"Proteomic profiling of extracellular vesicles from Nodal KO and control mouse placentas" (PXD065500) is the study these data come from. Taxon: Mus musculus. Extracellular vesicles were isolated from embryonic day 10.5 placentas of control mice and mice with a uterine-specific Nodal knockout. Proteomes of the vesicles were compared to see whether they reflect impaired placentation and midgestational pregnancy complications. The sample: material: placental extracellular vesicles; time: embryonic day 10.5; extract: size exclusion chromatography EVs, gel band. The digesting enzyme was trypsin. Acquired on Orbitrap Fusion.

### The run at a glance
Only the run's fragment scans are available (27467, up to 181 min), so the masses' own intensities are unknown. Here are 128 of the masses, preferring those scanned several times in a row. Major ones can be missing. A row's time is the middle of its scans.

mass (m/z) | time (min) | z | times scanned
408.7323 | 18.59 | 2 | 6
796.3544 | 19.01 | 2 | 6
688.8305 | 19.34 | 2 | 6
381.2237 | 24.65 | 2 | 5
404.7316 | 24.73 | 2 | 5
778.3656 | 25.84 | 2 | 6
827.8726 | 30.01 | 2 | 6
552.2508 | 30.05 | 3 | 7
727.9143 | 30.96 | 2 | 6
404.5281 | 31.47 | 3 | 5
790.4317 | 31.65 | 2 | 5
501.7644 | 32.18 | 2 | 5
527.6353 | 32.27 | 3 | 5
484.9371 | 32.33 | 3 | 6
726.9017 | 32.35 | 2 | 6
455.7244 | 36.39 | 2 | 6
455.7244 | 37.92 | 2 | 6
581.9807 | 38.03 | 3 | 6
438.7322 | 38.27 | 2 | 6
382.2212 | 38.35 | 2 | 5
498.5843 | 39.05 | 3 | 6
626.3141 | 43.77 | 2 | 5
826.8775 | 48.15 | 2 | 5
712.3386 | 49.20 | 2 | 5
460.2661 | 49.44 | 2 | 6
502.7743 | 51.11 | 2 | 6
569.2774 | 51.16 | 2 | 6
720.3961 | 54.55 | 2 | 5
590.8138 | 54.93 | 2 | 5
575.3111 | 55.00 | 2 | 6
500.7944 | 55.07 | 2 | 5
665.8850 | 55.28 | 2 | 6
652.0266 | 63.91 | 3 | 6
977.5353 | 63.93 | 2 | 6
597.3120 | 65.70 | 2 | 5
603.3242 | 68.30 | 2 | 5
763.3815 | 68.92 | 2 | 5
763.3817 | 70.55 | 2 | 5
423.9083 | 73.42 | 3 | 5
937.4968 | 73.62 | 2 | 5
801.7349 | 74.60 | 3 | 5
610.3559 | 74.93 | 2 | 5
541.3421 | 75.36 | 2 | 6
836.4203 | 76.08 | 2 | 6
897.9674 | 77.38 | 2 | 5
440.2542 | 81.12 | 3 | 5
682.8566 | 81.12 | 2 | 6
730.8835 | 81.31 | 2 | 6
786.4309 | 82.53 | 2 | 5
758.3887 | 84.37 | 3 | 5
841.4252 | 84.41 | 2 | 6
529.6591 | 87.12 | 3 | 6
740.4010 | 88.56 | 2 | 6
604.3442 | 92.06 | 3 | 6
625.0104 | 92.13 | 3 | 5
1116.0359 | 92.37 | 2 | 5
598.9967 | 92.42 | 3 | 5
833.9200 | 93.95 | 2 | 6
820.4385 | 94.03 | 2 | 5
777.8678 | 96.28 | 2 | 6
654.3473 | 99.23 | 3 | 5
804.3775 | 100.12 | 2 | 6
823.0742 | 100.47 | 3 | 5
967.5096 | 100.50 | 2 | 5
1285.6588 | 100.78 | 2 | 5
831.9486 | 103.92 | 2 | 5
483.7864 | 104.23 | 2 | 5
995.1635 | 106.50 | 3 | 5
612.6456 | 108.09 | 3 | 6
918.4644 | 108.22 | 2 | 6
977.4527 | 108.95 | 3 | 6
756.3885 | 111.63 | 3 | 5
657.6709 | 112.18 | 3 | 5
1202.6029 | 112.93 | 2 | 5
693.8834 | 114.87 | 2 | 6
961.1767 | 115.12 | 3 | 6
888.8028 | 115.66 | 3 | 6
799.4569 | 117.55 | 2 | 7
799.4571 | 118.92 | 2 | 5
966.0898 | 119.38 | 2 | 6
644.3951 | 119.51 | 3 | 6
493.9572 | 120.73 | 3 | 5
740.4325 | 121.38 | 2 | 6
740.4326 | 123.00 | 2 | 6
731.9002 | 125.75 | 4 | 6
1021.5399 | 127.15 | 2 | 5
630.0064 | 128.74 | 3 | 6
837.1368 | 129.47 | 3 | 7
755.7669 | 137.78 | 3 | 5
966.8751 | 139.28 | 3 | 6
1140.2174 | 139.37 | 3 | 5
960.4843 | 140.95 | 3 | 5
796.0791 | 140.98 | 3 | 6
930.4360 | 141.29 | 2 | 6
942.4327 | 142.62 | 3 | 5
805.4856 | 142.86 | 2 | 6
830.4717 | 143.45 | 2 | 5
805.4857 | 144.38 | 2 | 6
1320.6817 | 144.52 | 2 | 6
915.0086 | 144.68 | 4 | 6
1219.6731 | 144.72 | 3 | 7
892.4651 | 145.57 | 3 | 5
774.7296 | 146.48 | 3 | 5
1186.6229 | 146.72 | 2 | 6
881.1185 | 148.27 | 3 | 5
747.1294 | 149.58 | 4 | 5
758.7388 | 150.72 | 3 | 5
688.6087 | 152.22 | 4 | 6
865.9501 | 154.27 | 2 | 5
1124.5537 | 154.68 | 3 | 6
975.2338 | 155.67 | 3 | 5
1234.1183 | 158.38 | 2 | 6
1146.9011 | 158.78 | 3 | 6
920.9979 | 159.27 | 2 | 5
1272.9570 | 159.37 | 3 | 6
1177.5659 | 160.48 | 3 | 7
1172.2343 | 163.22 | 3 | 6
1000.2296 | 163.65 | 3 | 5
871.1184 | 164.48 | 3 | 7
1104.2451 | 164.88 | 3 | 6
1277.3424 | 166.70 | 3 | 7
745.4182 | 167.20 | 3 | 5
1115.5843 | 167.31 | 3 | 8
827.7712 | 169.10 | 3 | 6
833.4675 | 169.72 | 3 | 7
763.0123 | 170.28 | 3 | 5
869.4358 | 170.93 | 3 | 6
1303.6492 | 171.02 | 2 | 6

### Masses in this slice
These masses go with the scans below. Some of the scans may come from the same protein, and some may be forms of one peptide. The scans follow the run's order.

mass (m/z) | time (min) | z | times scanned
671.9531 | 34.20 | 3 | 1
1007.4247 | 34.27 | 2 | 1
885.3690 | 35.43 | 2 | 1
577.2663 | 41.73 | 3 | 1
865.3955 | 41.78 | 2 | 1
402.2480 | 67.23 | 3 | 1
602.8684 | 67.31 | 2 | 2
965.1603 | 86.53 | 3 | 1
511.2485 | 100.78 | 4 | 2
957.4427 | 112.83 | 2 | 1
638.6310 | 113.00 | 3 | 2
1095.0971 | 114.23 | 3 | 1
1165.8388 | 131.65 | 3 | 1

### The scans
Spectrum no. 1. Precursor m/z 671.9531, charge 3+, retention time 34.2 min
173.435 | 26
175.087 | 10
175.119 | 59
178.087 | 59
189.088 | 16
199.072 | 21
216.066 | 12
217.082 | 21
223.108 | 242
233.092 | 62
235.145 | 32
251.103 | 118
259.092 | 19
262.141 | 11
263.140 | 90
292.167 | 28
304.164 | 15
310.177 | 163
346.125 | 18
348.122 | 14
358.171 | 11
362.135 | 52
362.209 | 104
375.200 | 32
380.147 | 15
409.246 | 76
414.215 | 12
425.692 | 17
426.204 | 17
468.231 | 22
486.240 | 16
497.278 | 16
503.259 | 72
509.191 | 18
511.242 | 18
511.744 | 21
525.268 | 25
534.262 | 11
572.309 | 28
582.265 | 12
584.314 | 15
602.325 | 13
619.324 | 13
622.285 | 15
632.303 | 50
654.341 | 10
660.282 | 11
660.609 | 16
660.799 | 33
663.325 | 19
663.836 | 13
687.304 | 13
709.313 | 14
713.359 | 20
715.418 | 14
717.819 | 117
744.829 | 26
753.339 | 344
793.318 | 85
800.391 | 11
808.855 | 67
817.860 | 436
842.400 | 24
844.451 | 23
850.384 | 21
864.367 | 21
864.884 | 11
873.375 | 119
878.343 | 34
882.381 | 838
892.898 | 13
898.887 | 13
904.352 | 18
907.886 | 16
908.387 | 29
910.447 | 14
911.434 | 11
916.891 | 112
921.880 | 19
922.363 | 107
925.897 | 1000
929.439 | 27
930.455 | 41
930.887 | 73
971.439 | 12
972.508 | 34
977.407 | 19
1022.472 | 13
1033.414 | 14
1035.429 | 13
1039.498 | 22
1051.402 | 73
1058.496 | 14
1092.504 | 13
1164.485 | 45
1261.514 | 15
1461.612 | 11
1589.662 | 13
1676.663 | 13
ID: YSEEANRIEEC[+58.0055]EQAER
Est. probability: 90%
Protein: ERO1-like protein alpha (Ero1a, Q8R180)
Identified fragments: 175.119: y1, 304.164: y2, 375.200: y3, 503.259: y4, 632.303: y5, 793.318: y6, 922.363: y7, 1051.402: y8, 1164.485: y9, 660.799: y10++, 717.819: y11++, 753.339: y12++, 817.860: y13++, 882.381: y14++, 925.897: y15++, 251.103: b2, 380.147: b3, 509.191: b4, 425.692: b7++, 1092.504: b9, 358.171: y3-NH3, 904.352: y7-H2O, 709.313: y11-NH3++, 744.829: y12-NH3++, 808.855: y13-H2O++, 873.375: y14-H2O++, 916.891: y15-H2O++, 233.092: b2-H2O, 362.135: b3-H2O, 223.108: a2, 189.088: int(SE-CO), 199.072: int(SE-H2O), 217.082: int(SE), 259.092: int(EE), 346.125: int(SEE)

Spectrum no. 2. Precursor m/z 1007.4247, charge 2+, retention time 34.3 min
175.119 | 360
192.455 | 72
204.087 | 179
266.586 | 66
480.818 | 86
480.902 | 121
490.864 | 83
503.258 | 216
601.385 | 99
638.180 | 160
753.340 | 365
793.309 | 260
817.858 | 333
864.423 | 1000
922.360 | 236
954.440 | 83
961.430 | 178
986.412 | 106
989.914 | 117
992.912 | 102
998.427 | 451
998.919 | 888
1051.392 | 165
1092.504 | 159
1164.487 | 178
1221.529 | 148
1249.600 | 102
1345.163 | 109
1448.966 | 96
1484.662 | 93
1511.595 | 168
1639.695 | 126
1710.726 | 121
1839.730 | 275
The same neutral mass as scan 1, at another charge and at about the same time. Shared peaks include scan 1's y1, y4, y6, y7, y8, y9, y12++ and y13++.
ID: YSEEANRIEEC[+58.0055]EQAER
Est. probability: 90%
Protein: ERO1-like protein alpha (Ero1a, Q8R180)
Identified fragments: 175.119: y1, 503.258: y4, 793.309: y6, 922.360: y7, 1051.392: y8, 1164.487: y9, 753.340: y12++, 817.858: y13++, 1092.504: b9, 1221.529: b10, 1511.595: b12, 1710.726: b14, 1839.730: b15, 998.427: precursor-H2O++, 998.919: precursor-NH3++

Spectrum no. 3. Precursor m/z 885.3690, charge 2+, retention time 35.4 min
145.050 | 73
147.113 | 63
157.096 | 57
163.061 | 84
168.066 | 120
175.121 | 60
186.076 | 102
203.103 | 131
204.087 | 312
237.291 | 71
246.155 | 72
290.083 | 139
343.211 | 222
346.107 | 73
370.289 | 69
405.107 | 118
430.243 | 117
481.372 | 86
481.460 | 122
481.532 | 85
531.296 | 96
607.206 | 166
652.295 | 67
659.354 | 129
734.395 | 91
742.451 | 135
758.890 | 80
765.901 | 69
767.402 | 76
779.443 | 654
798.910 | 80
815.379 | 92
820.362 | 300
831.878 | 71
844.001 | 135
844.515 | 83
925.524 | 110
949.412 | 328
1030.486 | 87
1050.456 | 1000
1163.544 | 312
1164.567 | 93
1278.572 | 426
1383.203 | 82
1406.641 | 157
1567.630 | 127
ID: TTC[+58.0055]QDITEC[+58.0055]QTSPAR
Est. probability: 90%
Protein: Fibulin-2 (Fbln2, P37889)
Identified fragments: 175.121: y1, 246.155: y2, 343.211: y3, 430.243: y4, 531.296: y5, 659.354: y6, 820.362: y7, 949.412: y8, 1050.456: y9, 1163.544: y10, 1278.572: y11, 1406.641: y12, 1567.630: y13, 203.103: b2, 607.206: b5, 346.107: b3-H2O, 290.083: int(C[+58.0055]Q), 405.107: int(C[+58.0055]QD), 1164.567: y10 iso1

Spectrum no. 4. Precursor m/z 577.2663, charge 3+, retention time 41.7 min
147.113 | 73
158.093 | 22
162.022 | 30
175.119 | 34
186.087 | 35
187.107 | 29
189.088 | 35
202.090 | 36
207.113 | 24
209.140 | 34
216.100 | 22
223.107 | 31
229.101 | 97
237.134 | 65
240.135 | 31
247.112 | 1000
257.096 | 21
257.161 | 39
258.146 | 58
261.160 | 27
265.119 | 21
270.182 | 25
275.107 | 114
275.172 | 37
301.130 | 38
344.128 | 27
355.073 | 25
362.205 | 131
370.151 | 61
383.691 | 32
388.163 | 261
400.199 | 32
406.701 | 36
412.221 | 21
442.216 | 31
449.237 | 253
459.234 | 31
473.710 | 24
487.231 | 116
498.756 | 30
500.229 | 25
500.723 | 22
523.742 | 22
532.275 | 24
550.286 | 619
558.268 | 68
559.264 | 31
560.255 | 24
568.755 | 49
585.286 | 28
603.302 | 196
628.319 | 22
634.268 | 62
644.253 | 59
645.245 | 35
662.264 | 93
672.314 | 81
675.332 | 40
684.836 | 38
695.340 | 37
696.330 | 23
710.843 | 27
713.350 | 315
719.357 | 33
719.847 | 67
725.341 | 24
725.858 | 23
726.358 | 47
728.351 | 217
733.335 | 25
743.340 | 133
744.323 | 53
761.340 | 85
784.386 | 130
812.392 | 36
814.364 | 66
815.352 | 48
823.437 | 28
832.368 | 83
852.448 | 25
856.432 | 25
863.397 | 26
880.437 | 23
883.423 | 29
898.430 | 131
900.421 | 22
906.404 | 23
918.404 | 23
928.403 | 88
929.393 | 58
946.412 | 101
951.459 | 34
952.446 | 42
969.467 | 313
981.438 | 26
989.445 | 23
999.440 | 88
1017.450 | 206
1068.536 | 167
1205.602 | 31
ID: C[+58.0055]LSYHVANAYTSSQK
Est. probability: 90%
Protein: Torsin-1A-interacting protein 2 (Tor1aip2, Q8BYU6)
Identified fragments: 147.113: y1, 275.172: y2, 362.205: y3, 449.237: y4, 550.286: y5, 713.350: y6, 784.386: y7, 898.430: y8, 969.467: y9, 1068.536: y10, 1205.602: y11, 603.302: y11++, 684.836: y12++, 728.351: y13++, 275.107: b2, 662.264: b5, 832.368: b7, 946.412: b8, 473.710: b8++, 1017.450: b9, 257.161: y2-H2O, 258.146: y2-NH3, 532.275: y5-H2O, 695.340: y6-H2O, 383.691: y7-H2O++, 951.459: y9-H2O, 952.446: y9-NH3, 257.096: b2-H2O, 344.128: b3-H2O, 644.253: b5-H2O, 814.364: b7-H2O, 928.403: b8-H2O, 929.393: b8-NH3, 999.440: b9-H2O, 247.112: a2, 634.268: a5, 918.404: a8, 989.445: a9, 158.093: int(AN-CO), 186.087: int(AN), 189.088: int(TS), 209.140: int(HV-CO), 216.100: int(SQ), 237.134: int(HV), 265.119: int(YT), 301.130: int(YH), 370.151: int(SYH-H2O), 388.163: int(SYH), 400.199: int(YHV), 487.231: int(SYHV), 645.245: b5-H2O iso1

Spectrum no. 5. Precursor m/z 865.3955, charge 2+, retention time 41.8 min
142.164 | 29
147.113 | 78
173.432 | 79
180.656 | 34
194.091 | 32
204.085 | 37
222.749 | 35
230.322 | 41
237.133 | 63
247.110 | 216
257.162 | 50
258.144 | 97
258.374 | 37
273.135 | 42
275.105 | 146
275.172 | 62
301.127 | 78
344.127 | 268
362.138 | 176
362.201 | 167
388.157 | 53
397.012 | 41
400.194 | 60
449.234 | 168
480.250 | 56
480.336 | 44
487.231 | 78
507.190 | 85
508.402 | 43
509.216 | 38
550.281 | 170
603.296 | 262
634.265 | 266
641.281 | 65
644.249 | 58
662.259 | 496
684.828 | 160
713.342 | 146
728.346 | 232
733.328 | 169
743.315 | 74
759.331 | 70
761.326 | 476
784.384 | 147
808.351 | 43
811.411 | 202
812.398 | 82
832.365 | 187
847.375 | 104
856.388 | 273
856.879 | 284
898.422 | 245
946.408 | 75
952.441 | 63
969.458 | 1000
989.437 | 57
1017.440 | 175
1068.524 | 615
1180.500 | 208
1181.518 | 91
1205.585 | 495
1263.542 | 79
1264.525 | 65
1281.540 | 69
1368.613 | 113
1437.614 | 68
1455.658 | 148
Same neutral mass as scan 4, at another charge and at about the same time. Shared peaks include that scan's y7, y8, y9, y10, y11, y11++, y12++ and y13++.
ID: C[+58.0055]LSYHVANAYTSSQK
Est. probability: 90%
Protein: Torsin-1A-interacting protein 2 (Tor1aip2, Q8BYU6)
Identified fragments: 147.113: y1, 275.172: y2, 362.201: y3, 449.234: y4, 550.281: y5, 713.342: y6, 784.384: y7, 898.422: y8, 969.458: y9, 1068.524: y10, 1205.585: y11, 603.296: y11++, 684.828: y12++, 728.346: y13++, 275.105: b2, 362.138: b3, 662.259: b5, 761.326: b6, 832.365: b7, 946.408: b8, 1017.440: b9, 509.216: b9++, 1180.500: b10, 1281.540: b11, 641.281: b11++, 257.162: y2-H2O, 258.144: y2-NH3, 952.441: y9-NH3, 344.127: b3-H2O, 507.190: b4-H2O, 644.249: b5-H2O, 743.315: b6-H2O, 1263.542: b11-H2O, 1264.525: b11-NH3, 1437.614: b13-H2O, 247.110: a2, 634.265: a5, 733.328: a6, 989.437: a9, 856.388: precursor-H2O++, 856.879: precursor-NH3++, 237.133: int(HV), 273.135: int(YH-CO), 301.127: int(YH), 388.157: int(SYH), 400.194: int(YHV), 487.231: int(SYHV), 1181.518: b10 iso1

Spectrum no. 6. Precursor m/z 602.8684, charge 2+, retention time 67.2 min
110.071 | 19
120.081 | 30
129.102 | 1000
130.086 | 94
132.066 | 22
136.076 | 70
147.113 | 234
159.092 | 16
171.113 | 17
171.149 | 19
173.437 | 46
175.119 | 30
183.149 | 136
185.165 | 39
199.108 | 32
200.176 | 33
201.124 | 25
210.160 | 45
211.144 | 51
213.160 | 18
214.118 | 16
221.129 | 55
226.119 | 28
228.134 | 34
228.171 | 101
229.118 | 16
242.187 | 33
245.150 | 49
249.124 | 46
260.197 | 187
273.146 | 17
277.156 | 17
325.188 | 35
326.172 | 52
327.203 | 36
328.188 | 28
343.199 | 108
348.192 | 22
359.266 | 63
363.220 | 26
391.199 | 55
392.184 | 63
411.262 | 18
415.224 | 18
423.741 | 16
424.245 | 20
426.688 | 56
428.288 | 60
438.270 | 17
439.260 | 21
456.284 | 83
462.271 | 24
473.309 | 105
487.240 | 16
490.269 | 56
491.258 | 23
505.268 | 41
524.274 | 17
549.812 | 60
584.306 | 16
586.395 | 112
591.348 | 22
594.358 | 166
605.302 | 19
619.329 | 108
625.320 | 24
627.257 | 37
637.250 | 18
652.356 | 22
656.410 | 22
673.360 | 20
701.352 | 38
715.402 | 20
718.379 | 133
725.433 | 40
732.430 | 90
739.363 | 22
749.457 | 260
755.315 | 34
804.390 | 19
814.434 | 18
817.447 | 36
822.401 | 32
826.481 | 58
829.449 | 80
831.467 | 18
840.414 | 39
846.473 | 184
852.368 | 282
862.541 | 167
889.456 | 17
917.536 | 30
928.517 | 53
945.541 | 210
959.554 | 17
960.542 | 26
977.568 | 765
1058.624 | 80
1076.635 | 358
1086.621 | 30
ID: KVDIYLNVLK
Est. probability: 99%
Protein: Prolactin-2C2 (Prl2c2, P04095) (or a close relative)
Identified fragments: 147.113: y1, 260.197: y2, 359.266: y3, 473.309: y4, 586.395: y5, 749.457: y6, 862.541: y7, 977.568: y8, 1076.635: y9, 228.171: b2, 343.199: b3, 456.284: b4, 732.430: b6, 846.473: b7, 423.741: b7++, 945.541: b8, 1058.624: b9, 129.102: y1-H2O, 130.086: y1-NH3, 242.187: y2-H2O, 959.554: y8-H2O, 960.542: y8-NH3, 210.160: b2-H2O, 211.144: b2-NH3, 325.188: b3-H2O, 326.172: b3-NH3, 438.270: b4-H2O, 439.260: b4-NH3, 715.402: b6-NH3, 829.449: b7-NH3, 415.224: b7-NH3++, 928.517: b8-NH3, 200.176: a2, 428.288: a4, 917.536: a8, 594.358: precursor-NH3++, 185.165: int(VL-CO), 201.124: int(DI-CO), 213.160: int(VL), 214.118: int(NV), 228.134: int(LN), 229.118: int(DI), 277.156: int(IY), 327.203: int(LNV), 328.188: int(VDI), 391.199: int(YLN), 392.184: int(DIY), 490.269: int(YLNV), 491.258: int(VDIY), 505.268: int(DIYL), 136.076: imm Y

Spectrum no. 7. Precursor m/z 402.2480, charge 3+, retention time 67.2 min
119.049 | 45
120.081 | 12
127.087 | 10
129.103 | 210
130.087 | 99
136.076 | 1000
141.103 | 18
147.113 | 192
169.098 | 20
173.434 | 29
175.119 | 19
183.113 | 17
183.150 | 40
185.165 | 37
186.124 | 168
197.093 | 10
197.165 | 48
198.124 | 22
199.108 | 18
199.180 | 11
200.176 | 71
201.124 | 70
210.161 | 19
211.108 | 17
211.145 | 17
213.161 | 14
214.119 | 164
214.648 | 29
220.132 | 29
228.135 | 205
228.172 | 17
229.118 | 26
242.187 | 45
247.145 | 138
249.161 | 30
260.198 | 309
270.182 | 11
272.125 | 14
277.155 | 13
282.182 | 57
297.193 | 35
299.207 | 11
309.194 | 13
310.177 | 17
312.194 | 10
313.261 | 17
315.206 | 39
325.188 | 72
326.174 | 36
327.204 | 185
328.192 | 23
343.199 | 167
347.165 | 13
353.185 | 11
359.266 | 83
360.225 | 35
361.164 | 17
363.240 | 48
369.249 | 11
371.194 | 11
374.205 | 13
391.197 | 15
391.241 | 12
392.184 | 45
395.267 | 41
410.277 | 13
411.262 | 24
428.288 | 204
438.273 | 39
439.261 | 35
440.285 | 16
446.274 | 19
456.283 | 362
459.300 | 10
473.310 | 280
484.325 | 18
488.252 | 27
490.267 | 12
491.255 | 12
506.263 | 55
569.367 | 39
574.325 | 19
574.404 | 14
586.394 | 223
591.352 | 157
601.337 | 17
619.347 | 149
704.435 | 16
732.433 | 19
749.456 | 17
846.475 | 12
The same neutral mass as scan 6, in a different charge state and at about the same time. Shared peaks include that scan's b6, b7, y1, y2, y3, y4, y5 and y6.
ID: KVDIYLNVLK
Est. probability: 99%
Protein: Prolactin-2C2 (Prl2c2, P04095) (or a close relative)
Identified fragments: 147.113: y1, 260.198: y2, 359.266: y3, 473.310: y4, 586.394: y5, 749.456: y6, 228.172: b2, 343.199: b3, 456.283: b4, 619.347: b5, 310.177: b5++, 732.433: b6, 846.475: b7, 129.103: y1-H2O, 130.087: y1-NH3, 242.187: y2-H2O, 569.367: y5-NH3, 210.161: b2-H2O, 211.145: b2-NH3, 325.188: b3-H2O, 326.174: b3-NH3, 438.273: b4-H2O, 439.261: b4-NH3, 220.132: b4-NH3++, 601.337: b5-H2O, 200.176: a2, 315.206: a3, 428.288: a4, 591.352: a5, 704.435: a6, 185.165: int(VL-CO), 186.124: int(NV-CO), 201.124: int(DI-CO), 213.161: int(VL), 214.119: int(NV), 228.135: int(LN), 229.118: int(DI), 249.161: int(IY-CO), 277.155: int(IY), 327.204: int(LNV), 328.192: int(VDI), 391.197: int(YLN), 392.184: int(DIY), 440.285: int(LNVL), 490.267: int(YLNV), 491.255: int(VDIY), 136.076: imm Y

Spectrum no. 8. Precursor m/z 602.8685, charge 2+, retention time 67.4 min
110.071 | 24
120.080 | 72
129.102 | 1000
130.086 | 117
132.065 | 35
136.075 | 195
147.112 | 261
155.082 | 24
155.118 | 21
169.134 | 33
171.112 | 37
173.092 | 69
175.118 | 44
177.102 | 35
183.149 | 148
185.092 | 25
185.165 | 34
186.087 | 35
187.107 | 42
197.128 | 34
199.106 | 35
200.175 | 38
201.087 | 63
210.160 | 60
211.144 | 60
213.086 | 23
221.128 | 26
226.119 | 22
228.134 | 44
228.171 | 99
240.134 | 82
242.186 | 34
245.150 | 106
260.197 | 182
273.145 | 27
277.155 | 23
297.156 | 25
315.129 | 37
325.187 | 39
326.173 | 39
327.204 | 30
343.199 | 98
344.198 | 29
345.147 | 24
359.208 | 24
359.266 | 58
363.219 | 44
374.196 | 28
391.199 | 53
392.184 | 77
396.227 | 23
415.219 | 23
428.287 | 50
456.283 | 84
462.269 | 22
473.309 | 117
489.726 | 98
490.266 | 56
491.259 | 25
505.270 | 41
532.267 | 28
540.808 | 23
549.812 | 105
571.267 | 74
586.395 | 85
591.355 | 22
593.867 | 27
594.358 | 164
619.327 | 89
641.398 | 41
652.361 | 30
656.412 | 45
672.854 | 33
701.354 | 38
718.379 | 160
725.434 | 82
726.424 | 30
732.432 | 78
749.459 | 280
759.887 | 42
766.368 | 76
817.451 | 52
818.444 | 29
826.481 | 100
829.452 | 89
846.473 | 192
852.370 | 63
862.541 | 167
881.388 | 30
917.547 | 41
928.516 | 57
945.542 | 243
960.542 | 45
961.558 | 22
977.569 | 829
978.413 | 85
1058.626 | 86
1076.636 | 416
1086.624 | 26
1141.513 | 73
Same precursor as scan 6 and at about the same time. Shared peaks include that scan's y2, y3, y4, y5, y6, y7, y8 and y9.
ID: KVDIYLNVLK
Est. probability: 99%
Protein: Prolactin-2C2 (Prl2c2, P04095) (or a close relative)
Identified fragments: 147.112: y1, 260.197: y2, 359.266: y3, 473.309: y4, 586.395: y5, 749.459: y6, 862.541: y7, 977.569: y8, 1076.636: y9, 228.171: b2, 343.199: b3, 456.283: b4, 732.432: b6, 846.473: b7, 945.542: b8, 1058.626: b9, 129.102: y1-H2O, 130.086: y1-NH3, 242.186: y2-H2O, 960.542: y8-NH3, 210.160: b2-H2O, 211.144: b2-NH3, 325.187: b3-H2O, 326.173: b3-NH3, 829.452: b7-NH3, 928.516: b8-NH3, 200.175: a2, 428.287: a4, 917.547: a8, 593.867: precursor-H2O++, 594.358: precursor-NH3++, 228.134: int(LN), 277.155: int(IY), 327.204: int(LNV), 391.199: int(YLN), 392.184: int(DIY), 490.266: int(YLNV), 505.270: int(DIYL), 136.075: imm Y, 344.198: b3 iso1, 961.558: y8-NH3 iso1

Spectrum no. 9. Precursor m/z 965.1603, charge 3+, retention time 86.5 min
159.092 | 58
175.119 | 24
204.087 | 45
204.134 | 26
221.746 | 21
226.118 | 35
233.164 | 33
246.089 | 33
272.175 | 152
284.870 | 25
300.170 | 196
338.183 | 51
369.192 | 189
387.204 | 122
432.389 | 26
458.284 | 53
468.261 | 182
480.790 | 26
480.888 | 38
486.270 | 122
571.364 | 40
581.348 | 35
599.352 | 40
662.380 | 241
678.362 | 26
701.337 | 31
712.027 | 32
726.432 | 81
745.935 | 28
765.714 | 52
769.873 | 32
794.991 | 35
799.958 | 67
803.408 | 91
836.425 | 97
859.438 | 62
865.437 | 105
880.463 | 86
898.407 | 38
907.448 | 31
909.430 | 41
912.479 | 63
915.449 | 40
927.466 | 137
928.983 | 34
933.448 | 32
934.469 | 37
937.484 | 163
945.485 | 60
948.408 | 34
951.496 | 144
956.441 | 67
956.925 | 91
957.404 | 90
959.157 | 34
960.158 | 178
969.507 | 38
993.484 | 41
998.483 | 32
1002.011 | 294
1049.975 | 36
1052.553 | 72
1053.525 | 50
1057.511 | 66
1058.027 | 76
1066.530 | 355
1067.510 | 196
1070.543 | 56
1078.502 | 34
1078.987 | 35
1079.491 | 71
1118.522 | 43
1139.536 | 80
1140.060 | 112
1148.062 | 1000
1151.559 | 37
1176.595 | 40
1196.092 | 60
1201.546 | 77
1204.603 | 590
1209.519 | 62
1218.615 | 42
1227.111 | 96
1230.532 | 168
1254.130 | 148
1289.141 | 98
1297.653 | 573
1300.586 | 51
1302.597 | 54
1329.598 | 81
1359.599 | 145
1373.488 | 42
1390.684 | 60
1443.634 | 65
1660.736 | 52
ID: IWSVIYEENC[+58.0055]FKPQTIQRPLASGR
Est. probability: 90%
Protein: ERO1-like protein alpha (Ero1a, Q8R180)
Identified fragments: 175.119: y1, 662.380: y12++, 726.432: y13++, 799.958: y14++, 880.463: y15++, 937.484: y16++, 1002.011: y17++, 1066.530: y18++, 1148.062: y19++, 1204.603: y20++, 1254.130: y21++, 836.425: y21+++, 1297.653: y22++, 865.437: y22+++, 1390.684: y23++, 927.466: y23+++, 300.170: b2, 387.204: b3, 486.270: b4, 599.352: b5, 898.407: b14++, 1196.092: b19++, 928.983: y16-NH3++, 993.484: y17-NH3++, 1057.511: y18-H2O++, 1058.027: y18-NH3++, 1139.536: y19-NH3++, 1289.141: y22-NH3++, 369.192: b3-H2O, 468.261: b4-H2O, 581.348: b5-H2O, 272.175: a2, 571.364: a5, 959.157: precursor-H2O+++, 226.118: int(PQ), 159.092: imm W

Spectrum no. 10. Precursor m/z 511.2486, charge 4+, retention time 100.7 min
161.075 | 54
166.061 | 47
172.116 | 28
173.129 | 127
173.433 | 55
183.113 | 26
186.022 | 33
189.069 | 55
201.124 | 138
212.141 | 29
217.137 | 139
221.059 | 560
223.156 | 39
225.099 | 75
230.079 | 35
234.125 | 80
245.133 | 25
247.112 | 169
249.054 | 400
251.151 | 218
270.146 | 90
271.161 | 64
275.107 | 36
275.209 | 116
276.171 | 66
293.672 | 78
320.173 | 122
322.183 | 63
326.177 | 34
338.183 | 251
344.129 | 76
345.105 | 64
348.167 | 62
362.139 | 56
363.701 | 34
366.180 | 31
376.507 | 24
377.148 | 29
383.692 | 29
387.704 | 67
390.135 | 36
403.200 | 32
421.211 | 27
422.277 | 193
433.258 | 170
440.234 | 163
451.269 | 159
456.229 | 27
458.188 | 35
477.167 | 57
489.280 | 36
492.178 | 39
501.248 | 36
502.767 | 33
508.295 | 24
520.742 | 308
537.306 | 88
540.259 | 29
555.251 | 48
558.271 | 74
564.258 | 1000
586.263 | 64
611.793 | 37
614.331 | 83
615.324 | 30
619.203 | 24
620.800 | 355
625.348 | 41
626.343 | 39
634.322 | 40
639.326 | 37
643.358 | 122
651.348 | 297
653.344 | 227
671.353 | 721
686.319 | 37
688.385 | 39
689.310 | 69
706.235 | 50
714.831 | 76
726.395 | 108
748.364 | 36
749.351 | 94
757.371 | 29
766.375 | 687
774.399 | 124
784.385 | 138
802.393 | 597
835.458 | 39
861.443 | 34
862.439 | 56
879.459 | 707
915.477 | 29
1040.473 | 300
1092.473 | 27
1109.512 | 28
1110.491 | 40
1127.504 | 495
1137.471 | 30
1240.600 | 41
ID: IHSLYGMISC[+58.0055]LDNDFKK
Est. probability: 90%
Protein: Prolactin-2C2 (Prl2c2, P04095) (or a close relative)
Identified fragments: 275.209: y2, 422.277: y3, 537.306: y4, 651.348: y5, 326.177: y5++, 766.375: y6, 383.692: y6++, 879.459: y7, 440.234: y7++, 1040.473: y8, 520.742: y8++, 1127.504: y9, 564.258: y9++, 376.507: y9+++, 1240.600: y10, 620.800: y10++, 686.319: y11++, 714.831: y12++, 251.151: b2, 338.183: b3, 451.269: b4, 614.331: b5, 671.353: b6, 802.393: b7, 915.477: b8, 634.322: y5-NH3, 748.364: y6-H2O, 749.351: y6-NH3, 861.443: y7-H2O, 862.439: y7-NH3, 555.251: y9-H2O++, 611.793: y10-H2O++, 320.173: b3-H2O, 433.258: b4-H2O, 653.344: b6-H2O, 784.385: b7-H2O, 223.156: a2, 643.358: a6, 774.399: a7, 161.075: int(GM-CO), 173.129: int(SL-CO), 183.113: int(SL-H2O), 189.069: int(GM), 201.124: int(SL), 217.137: int(MI-CO), 221.059: int(SC[+58.0055]-CO), 225.099: int(HS), 230.079: int(DN), 245.133: int(MI), 247.112: int(C[+58.0055]L-CO), 249.054: int(SC[+58.0055]), 275.107: int(C[+58.0055]L), 276.171: int(FK), 344.129: int(ISC[+58.0055]-H2O), 345.105: int(DND), 362.139: int(ISC[+58.0055]), 377.148: int(NDF), 390.135: int(C[+58.0055]LD), 421.211: int(SLYG), 458.188: int(LDND), 477.167: int(SC[+58.0055]LD), 492.178: int(DNDF), 501.248: int(HSLY), 615.324: b5 iso1

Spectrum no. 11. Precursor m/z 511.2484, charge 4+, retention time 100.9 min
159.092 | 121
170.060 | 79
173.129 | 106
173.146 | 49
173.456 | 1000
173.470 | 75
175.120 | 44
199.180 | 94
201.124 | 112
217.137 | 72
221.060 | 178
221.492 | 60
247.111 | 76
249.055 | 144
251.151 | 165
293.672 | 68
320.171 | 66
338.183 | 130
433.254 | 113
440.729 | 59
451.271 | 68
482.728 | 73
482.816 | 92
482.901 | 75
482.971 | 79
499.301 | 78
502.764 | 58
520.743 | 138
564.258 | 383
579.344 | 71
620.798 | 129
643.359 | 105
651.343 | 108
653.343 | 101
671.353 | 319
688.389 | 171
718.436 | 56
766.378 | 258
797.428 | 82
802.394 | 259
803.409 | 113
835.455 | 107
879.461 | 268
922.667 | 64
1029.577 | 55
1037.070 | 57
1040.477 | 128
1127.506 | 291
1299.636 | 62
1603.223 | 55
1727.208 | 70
The same precursor as scan 10 and at about the same time. The peaks in common include that scan's y5, y6, y7, y8, y8++, y9, y9++ and y10++.
ID: IHSLYGMISC[+58.0055]LDNDFKK
Est. probability: 90%
Protein: Prolactin-2C2 (Prl2c2, P04095) (or a close relative)
Identified fragments: 651.343: y5, 766.378: y6, 879.461: y7, 1040.477: y8, 520.743: y8++, 1127.506: y9, 564.258: y9++, 620.798: y10++, 482.971: y16++++, 251.151: b2, 338.183: b3, 451.271: b4, 671.353: b6, 802.394: b7, 320.171: b3-H2O, 433.254: b4-H2O, 653.343: b6-H2O, 643.359: a6, 173.129: int(SL-CO), 201.124: int(SL), 221.060: int(SC[+58.0055]-CO), 249.055: int(SC[+58.0055]), 803.409: b7 iso1

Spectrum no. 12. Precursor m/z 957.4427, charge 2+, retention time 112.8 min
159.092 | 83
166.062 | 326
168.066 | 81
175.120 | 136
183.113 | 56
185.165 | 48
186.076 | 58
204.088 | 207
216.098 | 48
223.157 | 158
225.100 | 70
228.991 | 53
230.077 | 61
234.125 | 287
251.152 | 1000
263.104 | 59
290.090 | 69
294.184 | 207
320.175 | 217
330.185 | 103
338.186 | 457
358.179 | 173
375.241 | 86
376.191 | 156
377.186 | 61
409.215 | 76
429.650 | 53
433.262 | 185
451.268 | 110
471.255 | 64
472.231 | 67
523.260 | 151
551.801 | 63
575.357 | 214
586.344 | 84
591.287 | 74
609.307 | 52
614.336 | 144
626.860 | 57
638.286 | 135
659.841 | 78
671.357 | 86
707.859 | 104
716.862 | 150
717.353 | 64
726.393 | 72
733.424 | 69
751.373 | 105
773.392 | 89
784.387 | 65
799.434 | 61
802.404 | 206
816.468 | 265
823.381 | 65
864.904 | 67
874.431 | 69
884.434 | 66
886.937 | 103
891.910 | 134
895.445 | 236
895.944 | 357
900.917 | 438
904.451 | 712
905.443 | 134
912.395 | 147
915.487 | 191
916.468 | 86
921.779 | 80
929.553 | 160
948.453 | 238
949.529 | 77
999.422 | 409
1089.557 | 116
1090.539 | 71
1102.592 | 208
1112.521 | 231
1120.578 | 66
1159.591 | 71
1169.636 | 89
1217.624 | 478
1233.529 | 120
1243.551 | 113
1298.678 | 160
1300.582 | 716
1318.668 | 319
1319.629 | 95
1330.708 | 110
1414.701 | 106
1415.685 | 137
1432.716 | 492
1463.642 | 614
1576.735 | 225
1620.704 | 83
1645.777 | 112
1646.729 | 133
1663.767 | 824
Relative to scan 11, the neutral mass is about 128.09 Da lighter. The peaks in common include scan 11's b2, b3, b4, b6 and b7. Moved by the same mass: that scan's y5 to 523.260 (y4 here), y6 to 638.286 (y5 here), y7 to 751.373 (y6 here), y8 to 912.395 (y7 here), y9 to 999.422 (y8 here).
ID: IHSLYGMISC[+58.0055]LDNDFK
Est. probability: 90%
Protein: Prolactin-2C2 (Prl2c2, P04095) (or a close relative)
Identified fragments: 294.184: y2, 409.215: y3, 523.260: y4, 638.286: y5, 751.373: y6, 912.395: y7, 999.422: y8, 1112.521: y9, 1243.551: y10, 1300.582: y11, 1463.642: y12, 1576.735: y13, 1663.767: y14, 900.917: y15++, 251.152: b2, 338.186: b3, 451.268: b4, 614.336: b5, 671.357: b6, 802.404: b7, 915.487: b8, 1620.704: b14, 1645.777: y14-H2O, 1646.729: y14-NH3, 823.381: y14-H2O++, 891.910: y15-H2O++, 320.175: b3-H2O, 433.262: b4-H2O, 784.387: b7-H2O, 223.157: a2, 586.344: a5, 948.453: precursor-H2O++, 225.100: int(HS), 230.077: int(DN), 263.104: int(DF)

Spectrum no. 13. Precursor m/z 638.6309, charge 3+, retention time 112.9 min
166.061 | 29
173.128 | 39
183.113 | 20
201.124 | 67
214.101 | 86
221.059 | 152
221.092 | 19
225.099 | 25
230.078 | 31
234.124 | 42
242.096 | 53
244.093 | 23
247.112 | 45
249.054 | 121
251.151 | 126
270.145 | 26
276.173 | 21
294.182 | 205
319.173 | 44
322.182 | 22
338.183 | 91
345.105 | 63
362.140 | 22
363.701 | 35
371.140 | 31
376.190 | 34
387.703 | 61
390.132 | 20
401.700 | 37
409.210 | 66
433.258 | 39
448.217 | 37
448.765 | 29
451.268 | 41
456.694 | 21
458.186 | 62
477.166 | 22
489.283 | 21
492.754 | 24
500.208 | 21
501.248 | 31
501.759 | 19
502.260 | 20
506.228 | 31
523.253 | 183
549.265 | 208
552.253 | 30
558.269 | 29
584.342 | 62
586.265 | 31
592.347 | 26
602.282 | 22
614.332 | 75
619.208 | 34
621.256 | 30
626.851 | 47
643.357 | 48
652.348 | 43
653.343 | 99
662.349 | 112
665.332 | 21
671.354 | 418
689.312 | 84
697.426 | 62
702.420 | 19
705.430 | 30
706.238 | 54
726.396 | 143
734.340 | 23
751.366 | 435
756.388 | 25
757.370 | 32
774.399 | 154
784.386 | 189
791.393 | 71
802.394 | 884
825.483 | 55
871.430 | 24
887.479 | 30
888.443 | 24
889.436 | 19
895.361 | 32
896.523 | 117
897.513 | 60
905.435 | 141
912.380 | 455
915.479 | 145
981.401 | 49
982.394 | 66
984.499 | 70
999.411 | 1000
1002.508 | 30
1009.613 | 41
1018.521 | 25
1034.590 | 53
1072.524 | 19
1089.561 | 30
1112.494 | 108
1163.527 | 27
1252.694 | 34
The same neutral mass as scan 12, in a different charge state and at about the same time. Shared peaks include scan 12's b7, b8, y2, y3, y4, y6, y7 and y8.
ID: IHSLYGMISC[+58.0055]LDNDFK
Est. probability: 90%
Protein: Prolactin-2C2 (Prl2c2, P04095) (or a close relative)
Identified fragments: 294.182: y2, 409.210: y3, 523.253: y4, 751.366: y6, 376.190: y6++, 912.380: y7, 456.694: y7++, 999.411: y8, 500.208: y8++, 1112.494: y9, 251.151: b2, 338.183: b3, 451.268: b4, 614.332: b5, 671.354: b6, 802.394: b7, 401.700: b7++, 915.479: b8, 1002.508: b9, 501.759: b9++, 1163.527: b10, 276.173: y2-H2O, 506.228: y4-NH3, 621.256: y5-NH3, 734.340: y6-NH3, 895.361: y7-NH3, 981.401: y8-H2O, 982.394: y8-NH3, 433.258: b4-H2O, 653.343: b6-H2O, 784.386: b7-H2O, 984.499: b9-H2O, 492.754: b9-H2O++, 643.357: a6, 774.399: a7, 887.479: a8, 173.128: int(SL-CO), 183.113: int(SL-H2O), 201.124: int(SL), 221.059: int(SC[+58.0055]-CO), 221.092: int(YG), 225.099: int(HS), 230.078: int(DN), 249.054: int(SC[+58.0055]), 345.105: int(DND), 362.140: int(ISC[+58.0055]), 390.132: int(C[+58.0055]LD), 458.186: int(LDND), 477.166: int(SC[+58.0055]LD), 501.248: int(HSLY), 502.260: b9++ iso1

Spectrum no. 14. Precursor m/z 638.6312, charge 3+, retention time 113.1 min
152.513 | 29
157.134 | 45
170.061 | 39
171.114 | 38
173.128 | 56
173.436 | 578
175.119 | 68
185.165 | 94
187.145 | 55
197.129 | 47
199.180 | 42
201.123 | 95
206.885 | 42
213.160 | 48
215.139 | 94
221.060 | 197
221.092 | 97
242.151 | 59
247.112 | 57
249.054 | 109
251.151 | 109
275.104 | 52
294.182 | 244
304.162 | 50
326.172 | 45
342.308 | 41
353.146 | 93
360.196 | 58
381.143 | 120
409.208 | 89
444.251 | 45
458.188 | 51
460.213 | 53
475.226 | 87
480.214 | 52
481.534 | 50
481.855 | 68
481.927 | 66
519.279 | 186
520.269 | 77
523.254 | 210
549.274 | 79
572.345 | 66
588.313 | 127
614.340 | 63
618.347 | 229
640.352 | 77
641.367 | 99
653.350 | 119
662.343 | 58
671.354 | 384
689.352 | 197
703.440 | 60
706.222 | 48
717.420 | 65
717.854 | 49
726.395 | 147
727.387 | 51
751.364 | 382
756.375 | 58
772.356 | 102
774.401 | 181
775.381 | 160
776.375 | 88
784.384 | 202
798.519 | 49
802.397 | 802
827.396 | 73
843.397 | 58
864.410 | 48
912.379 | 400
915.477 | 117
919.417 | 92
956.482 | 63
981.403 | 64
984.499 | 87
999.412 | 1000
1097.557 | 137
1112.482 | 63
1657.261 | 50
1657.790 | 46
Same precursor as scan 13 and at about the same time. Recurring here: scan 13's b7, b8, y2, y3, y4, y6, y7 and y8.
ID: IHSLYGMISC[+58.0055]LDNDFK
Est. probability: 90%
Protein: Prolactin-2C2 (Prl2c2, P04095) (or a close relative)
Identified fragments: 294.182: y2, 409.208: y3, 523.254: y4, 751.364: y6, 912.379: y7, 999.412: y8, 251.151: b2, 671.354: b6, 802.397: b7, 915.477: b8, 981.403: y8-H2O, 784.384: b7-H2O, 984.499: b9-H2O, 774.401: a7, 173.128: int(SL-CO), 201.123: int(SL), 221.060: int(SC[+58.0055]-CO), 221.092: int(YG), 247.112: int(C[+58.0055]L-CO), 249.054: int(SC[+58.0055]), 275.104: int(C[+58.0055]L), 458.188: int(LDND), 475.226: int(ISC[+58.0055]L)

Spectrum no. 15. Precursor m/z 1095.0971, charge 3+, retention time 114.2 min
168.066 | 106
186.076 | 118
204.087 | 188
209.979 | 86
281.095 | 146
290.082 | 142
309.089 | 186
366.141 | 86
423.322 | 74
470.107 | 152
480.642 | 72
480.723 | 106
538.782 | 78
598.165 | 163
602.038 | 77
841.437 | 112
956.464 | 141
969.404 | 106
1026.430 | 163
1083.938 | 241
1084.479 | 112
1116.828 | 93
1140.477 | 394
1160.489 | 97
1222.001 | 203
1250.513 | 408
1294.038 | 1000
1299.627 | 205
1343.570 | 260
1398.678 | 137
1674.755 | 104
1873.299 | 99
ID: C[+58.0055]FC[+58.0055]QVSGYLDDC[+58.0055]TC[+58.0055]DVETIDKFNNYR
Est. probability: 90%
Protein: ERO1-like protein alpha (Ero1a, Q8R180)
Identified fragments: 841.437: y6, 956.464: y7, 1299.627: y10, 1398.678: y11, 1674.755: y13, 1026.430: y16++, 1083.938: y17++, 1140.477: y18++, 1222.001: y19++, 1250.513: y20++, 1294.038: y21++, 1343.570: y22++, 309.089: b2, 470.107: b3, 598.165: b4, 281.095: a2, 290.082: int(C[+58.0055]Q)

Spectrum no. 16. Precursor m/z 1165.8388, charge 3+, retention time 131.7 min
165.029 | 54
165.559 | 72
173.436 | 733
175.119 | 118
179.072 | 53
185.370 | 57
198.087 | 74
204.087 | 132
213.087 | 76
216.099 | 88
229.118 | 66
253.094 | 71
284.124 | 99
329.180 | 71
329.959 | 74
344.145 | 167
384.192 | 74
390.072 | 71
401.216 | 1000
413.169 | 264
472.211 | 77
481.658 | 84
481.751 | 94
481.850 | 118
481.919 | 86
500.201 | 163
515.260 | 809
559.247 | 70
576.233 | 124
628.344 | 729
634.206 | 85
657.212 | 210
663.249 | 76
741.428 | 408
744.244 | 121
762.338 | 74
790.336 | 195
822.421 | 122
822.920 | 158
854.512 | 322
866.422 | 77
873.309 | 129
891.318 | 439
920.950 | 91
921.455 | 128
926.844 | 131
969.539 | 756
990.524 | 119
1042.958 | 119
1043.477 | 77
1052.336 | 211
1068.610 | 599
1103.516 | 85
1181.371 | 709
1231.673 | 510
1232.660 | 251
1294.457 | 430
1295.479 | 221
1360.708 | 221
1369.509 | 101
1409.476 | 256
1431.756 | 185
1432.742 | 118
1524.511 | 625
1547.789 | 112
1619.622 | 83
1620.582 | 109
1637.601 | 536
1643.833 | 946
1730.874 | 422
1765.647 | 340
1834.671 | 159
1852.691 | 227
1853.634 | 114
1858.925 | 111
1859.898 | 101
ID: HDDSSDSFC[+58.0055]EIDDIQSPDAEYVDLLLNPER
Est. probability: 90%
Protein: ERO1-like protein alpha (Ero1a, Q8R180)
Identified fragments: 175.119: y1, 401.216: y3, 515.260: y4, 628.344: y5, 741.428: y6, 854.512: y7, 969.539: y8, 1068.610: y9, 1231.673: y10, 1360.708: y11, 1431.756: y12, 1643.833: y14, 822.421: y14++, 1730.874: y15, 1858.925: y16, 1043.477: y27+++, 253.094: b2, 657.212: b6, 744.244: b7, 891.318: b8, 1052.336: b9, 1181.371: b10, 1294.457: b11, 1409.476: b12, 1524.511: b13, 1637.601: b14, 1765.647: b15, 1852.691: b16, 926.844: b16++, 384.192: y3-NH3, 920.950: y16-H2O++, 921.455: y16-NH3++, 873.309: b8-H2O, 1834.671: b16-H2O, 198.087: int(QS-H2O), 213.087: int(PD), 216.099: int(QS), 229.118: int(ID), 284.124: int(PDA), 329.180: int(IQS), 344.145: int(IDD), 413.169: int(PDAE), 472.211: int(DDIQ), 576.233: int(PDAEY), 822.920: y14++ iso1, 1232.660: y10 iso1, 1295.479: b11 iso1, 1432.742: y12 iso1, 1859.898: y16 iso1

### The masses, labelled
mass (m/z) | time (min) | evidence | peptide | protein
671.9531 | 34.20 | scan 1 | YSEEANRIEEC[+58.0055]EQAER | Ero1a
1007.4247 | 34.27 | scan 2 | YSEEANRIEEC[+58.0055]EQAER | Ero1a
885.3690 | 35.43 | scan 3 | TTC[+58.0055]QDITEC[+58.0055]QTSPAR | Fbln2
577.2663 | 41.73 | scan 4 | C[+58.0055]LSYHVANAYTSSQK | Tor1aip2
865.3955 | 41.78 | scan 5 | C[+58.0055]LSYHVANAYTSSQK | Tor1aip2
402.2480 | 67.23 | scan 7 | KVDIYLNVLK | Prl2c2 (or a close relative)
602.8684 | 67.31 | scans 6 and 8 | KVDIYLNVLK | Prl2c2 (or a close relative)
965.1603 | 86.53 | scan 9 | IWSVIYEENC[+58.0055]FKPQTIQRPLASGR | Ero1a
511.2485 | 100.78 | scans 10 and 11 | IHSLYGMISC[+58.0055]LDNDFKK | Prl2c2 (or a close relative)
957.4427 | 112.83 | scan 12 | IHSLYGMISC[+58.0055]LDNDFK | Prl2c2 (or a close relative)
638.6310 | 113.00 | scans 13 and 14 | IHSLYGMISC[+58.0055]LDNDFK | Prl2c2 (or a close relative)
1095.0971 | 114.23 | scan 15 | C[+58.0055]FC[+58.0055]QVSGYLDDC[+58.0055]TC[+58.0055]DVETIDKFNNYR | Ero1a
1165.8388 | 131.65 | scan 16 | HDDSSDSFC[+58.0055]EIDDIQSPDAEYVDLLLNPER | Ero1a

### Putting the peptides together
- Scans 1, 2, 9, 15 and 16: 4 peptides of ERO1-like protein alpha (Ero1a, Q8R180). These scans cover residues 35-60, 120-135, 157-186 and 198-221 of its 464 residues.
- Scans 6, 7, 8, 10, 11, 12, 13 and 14: 3 peptides of Prolactin-2C2 (Prl2c2, P04095). These scans cover residues 190-215 of its 224 residues. Each could also come from a close relative.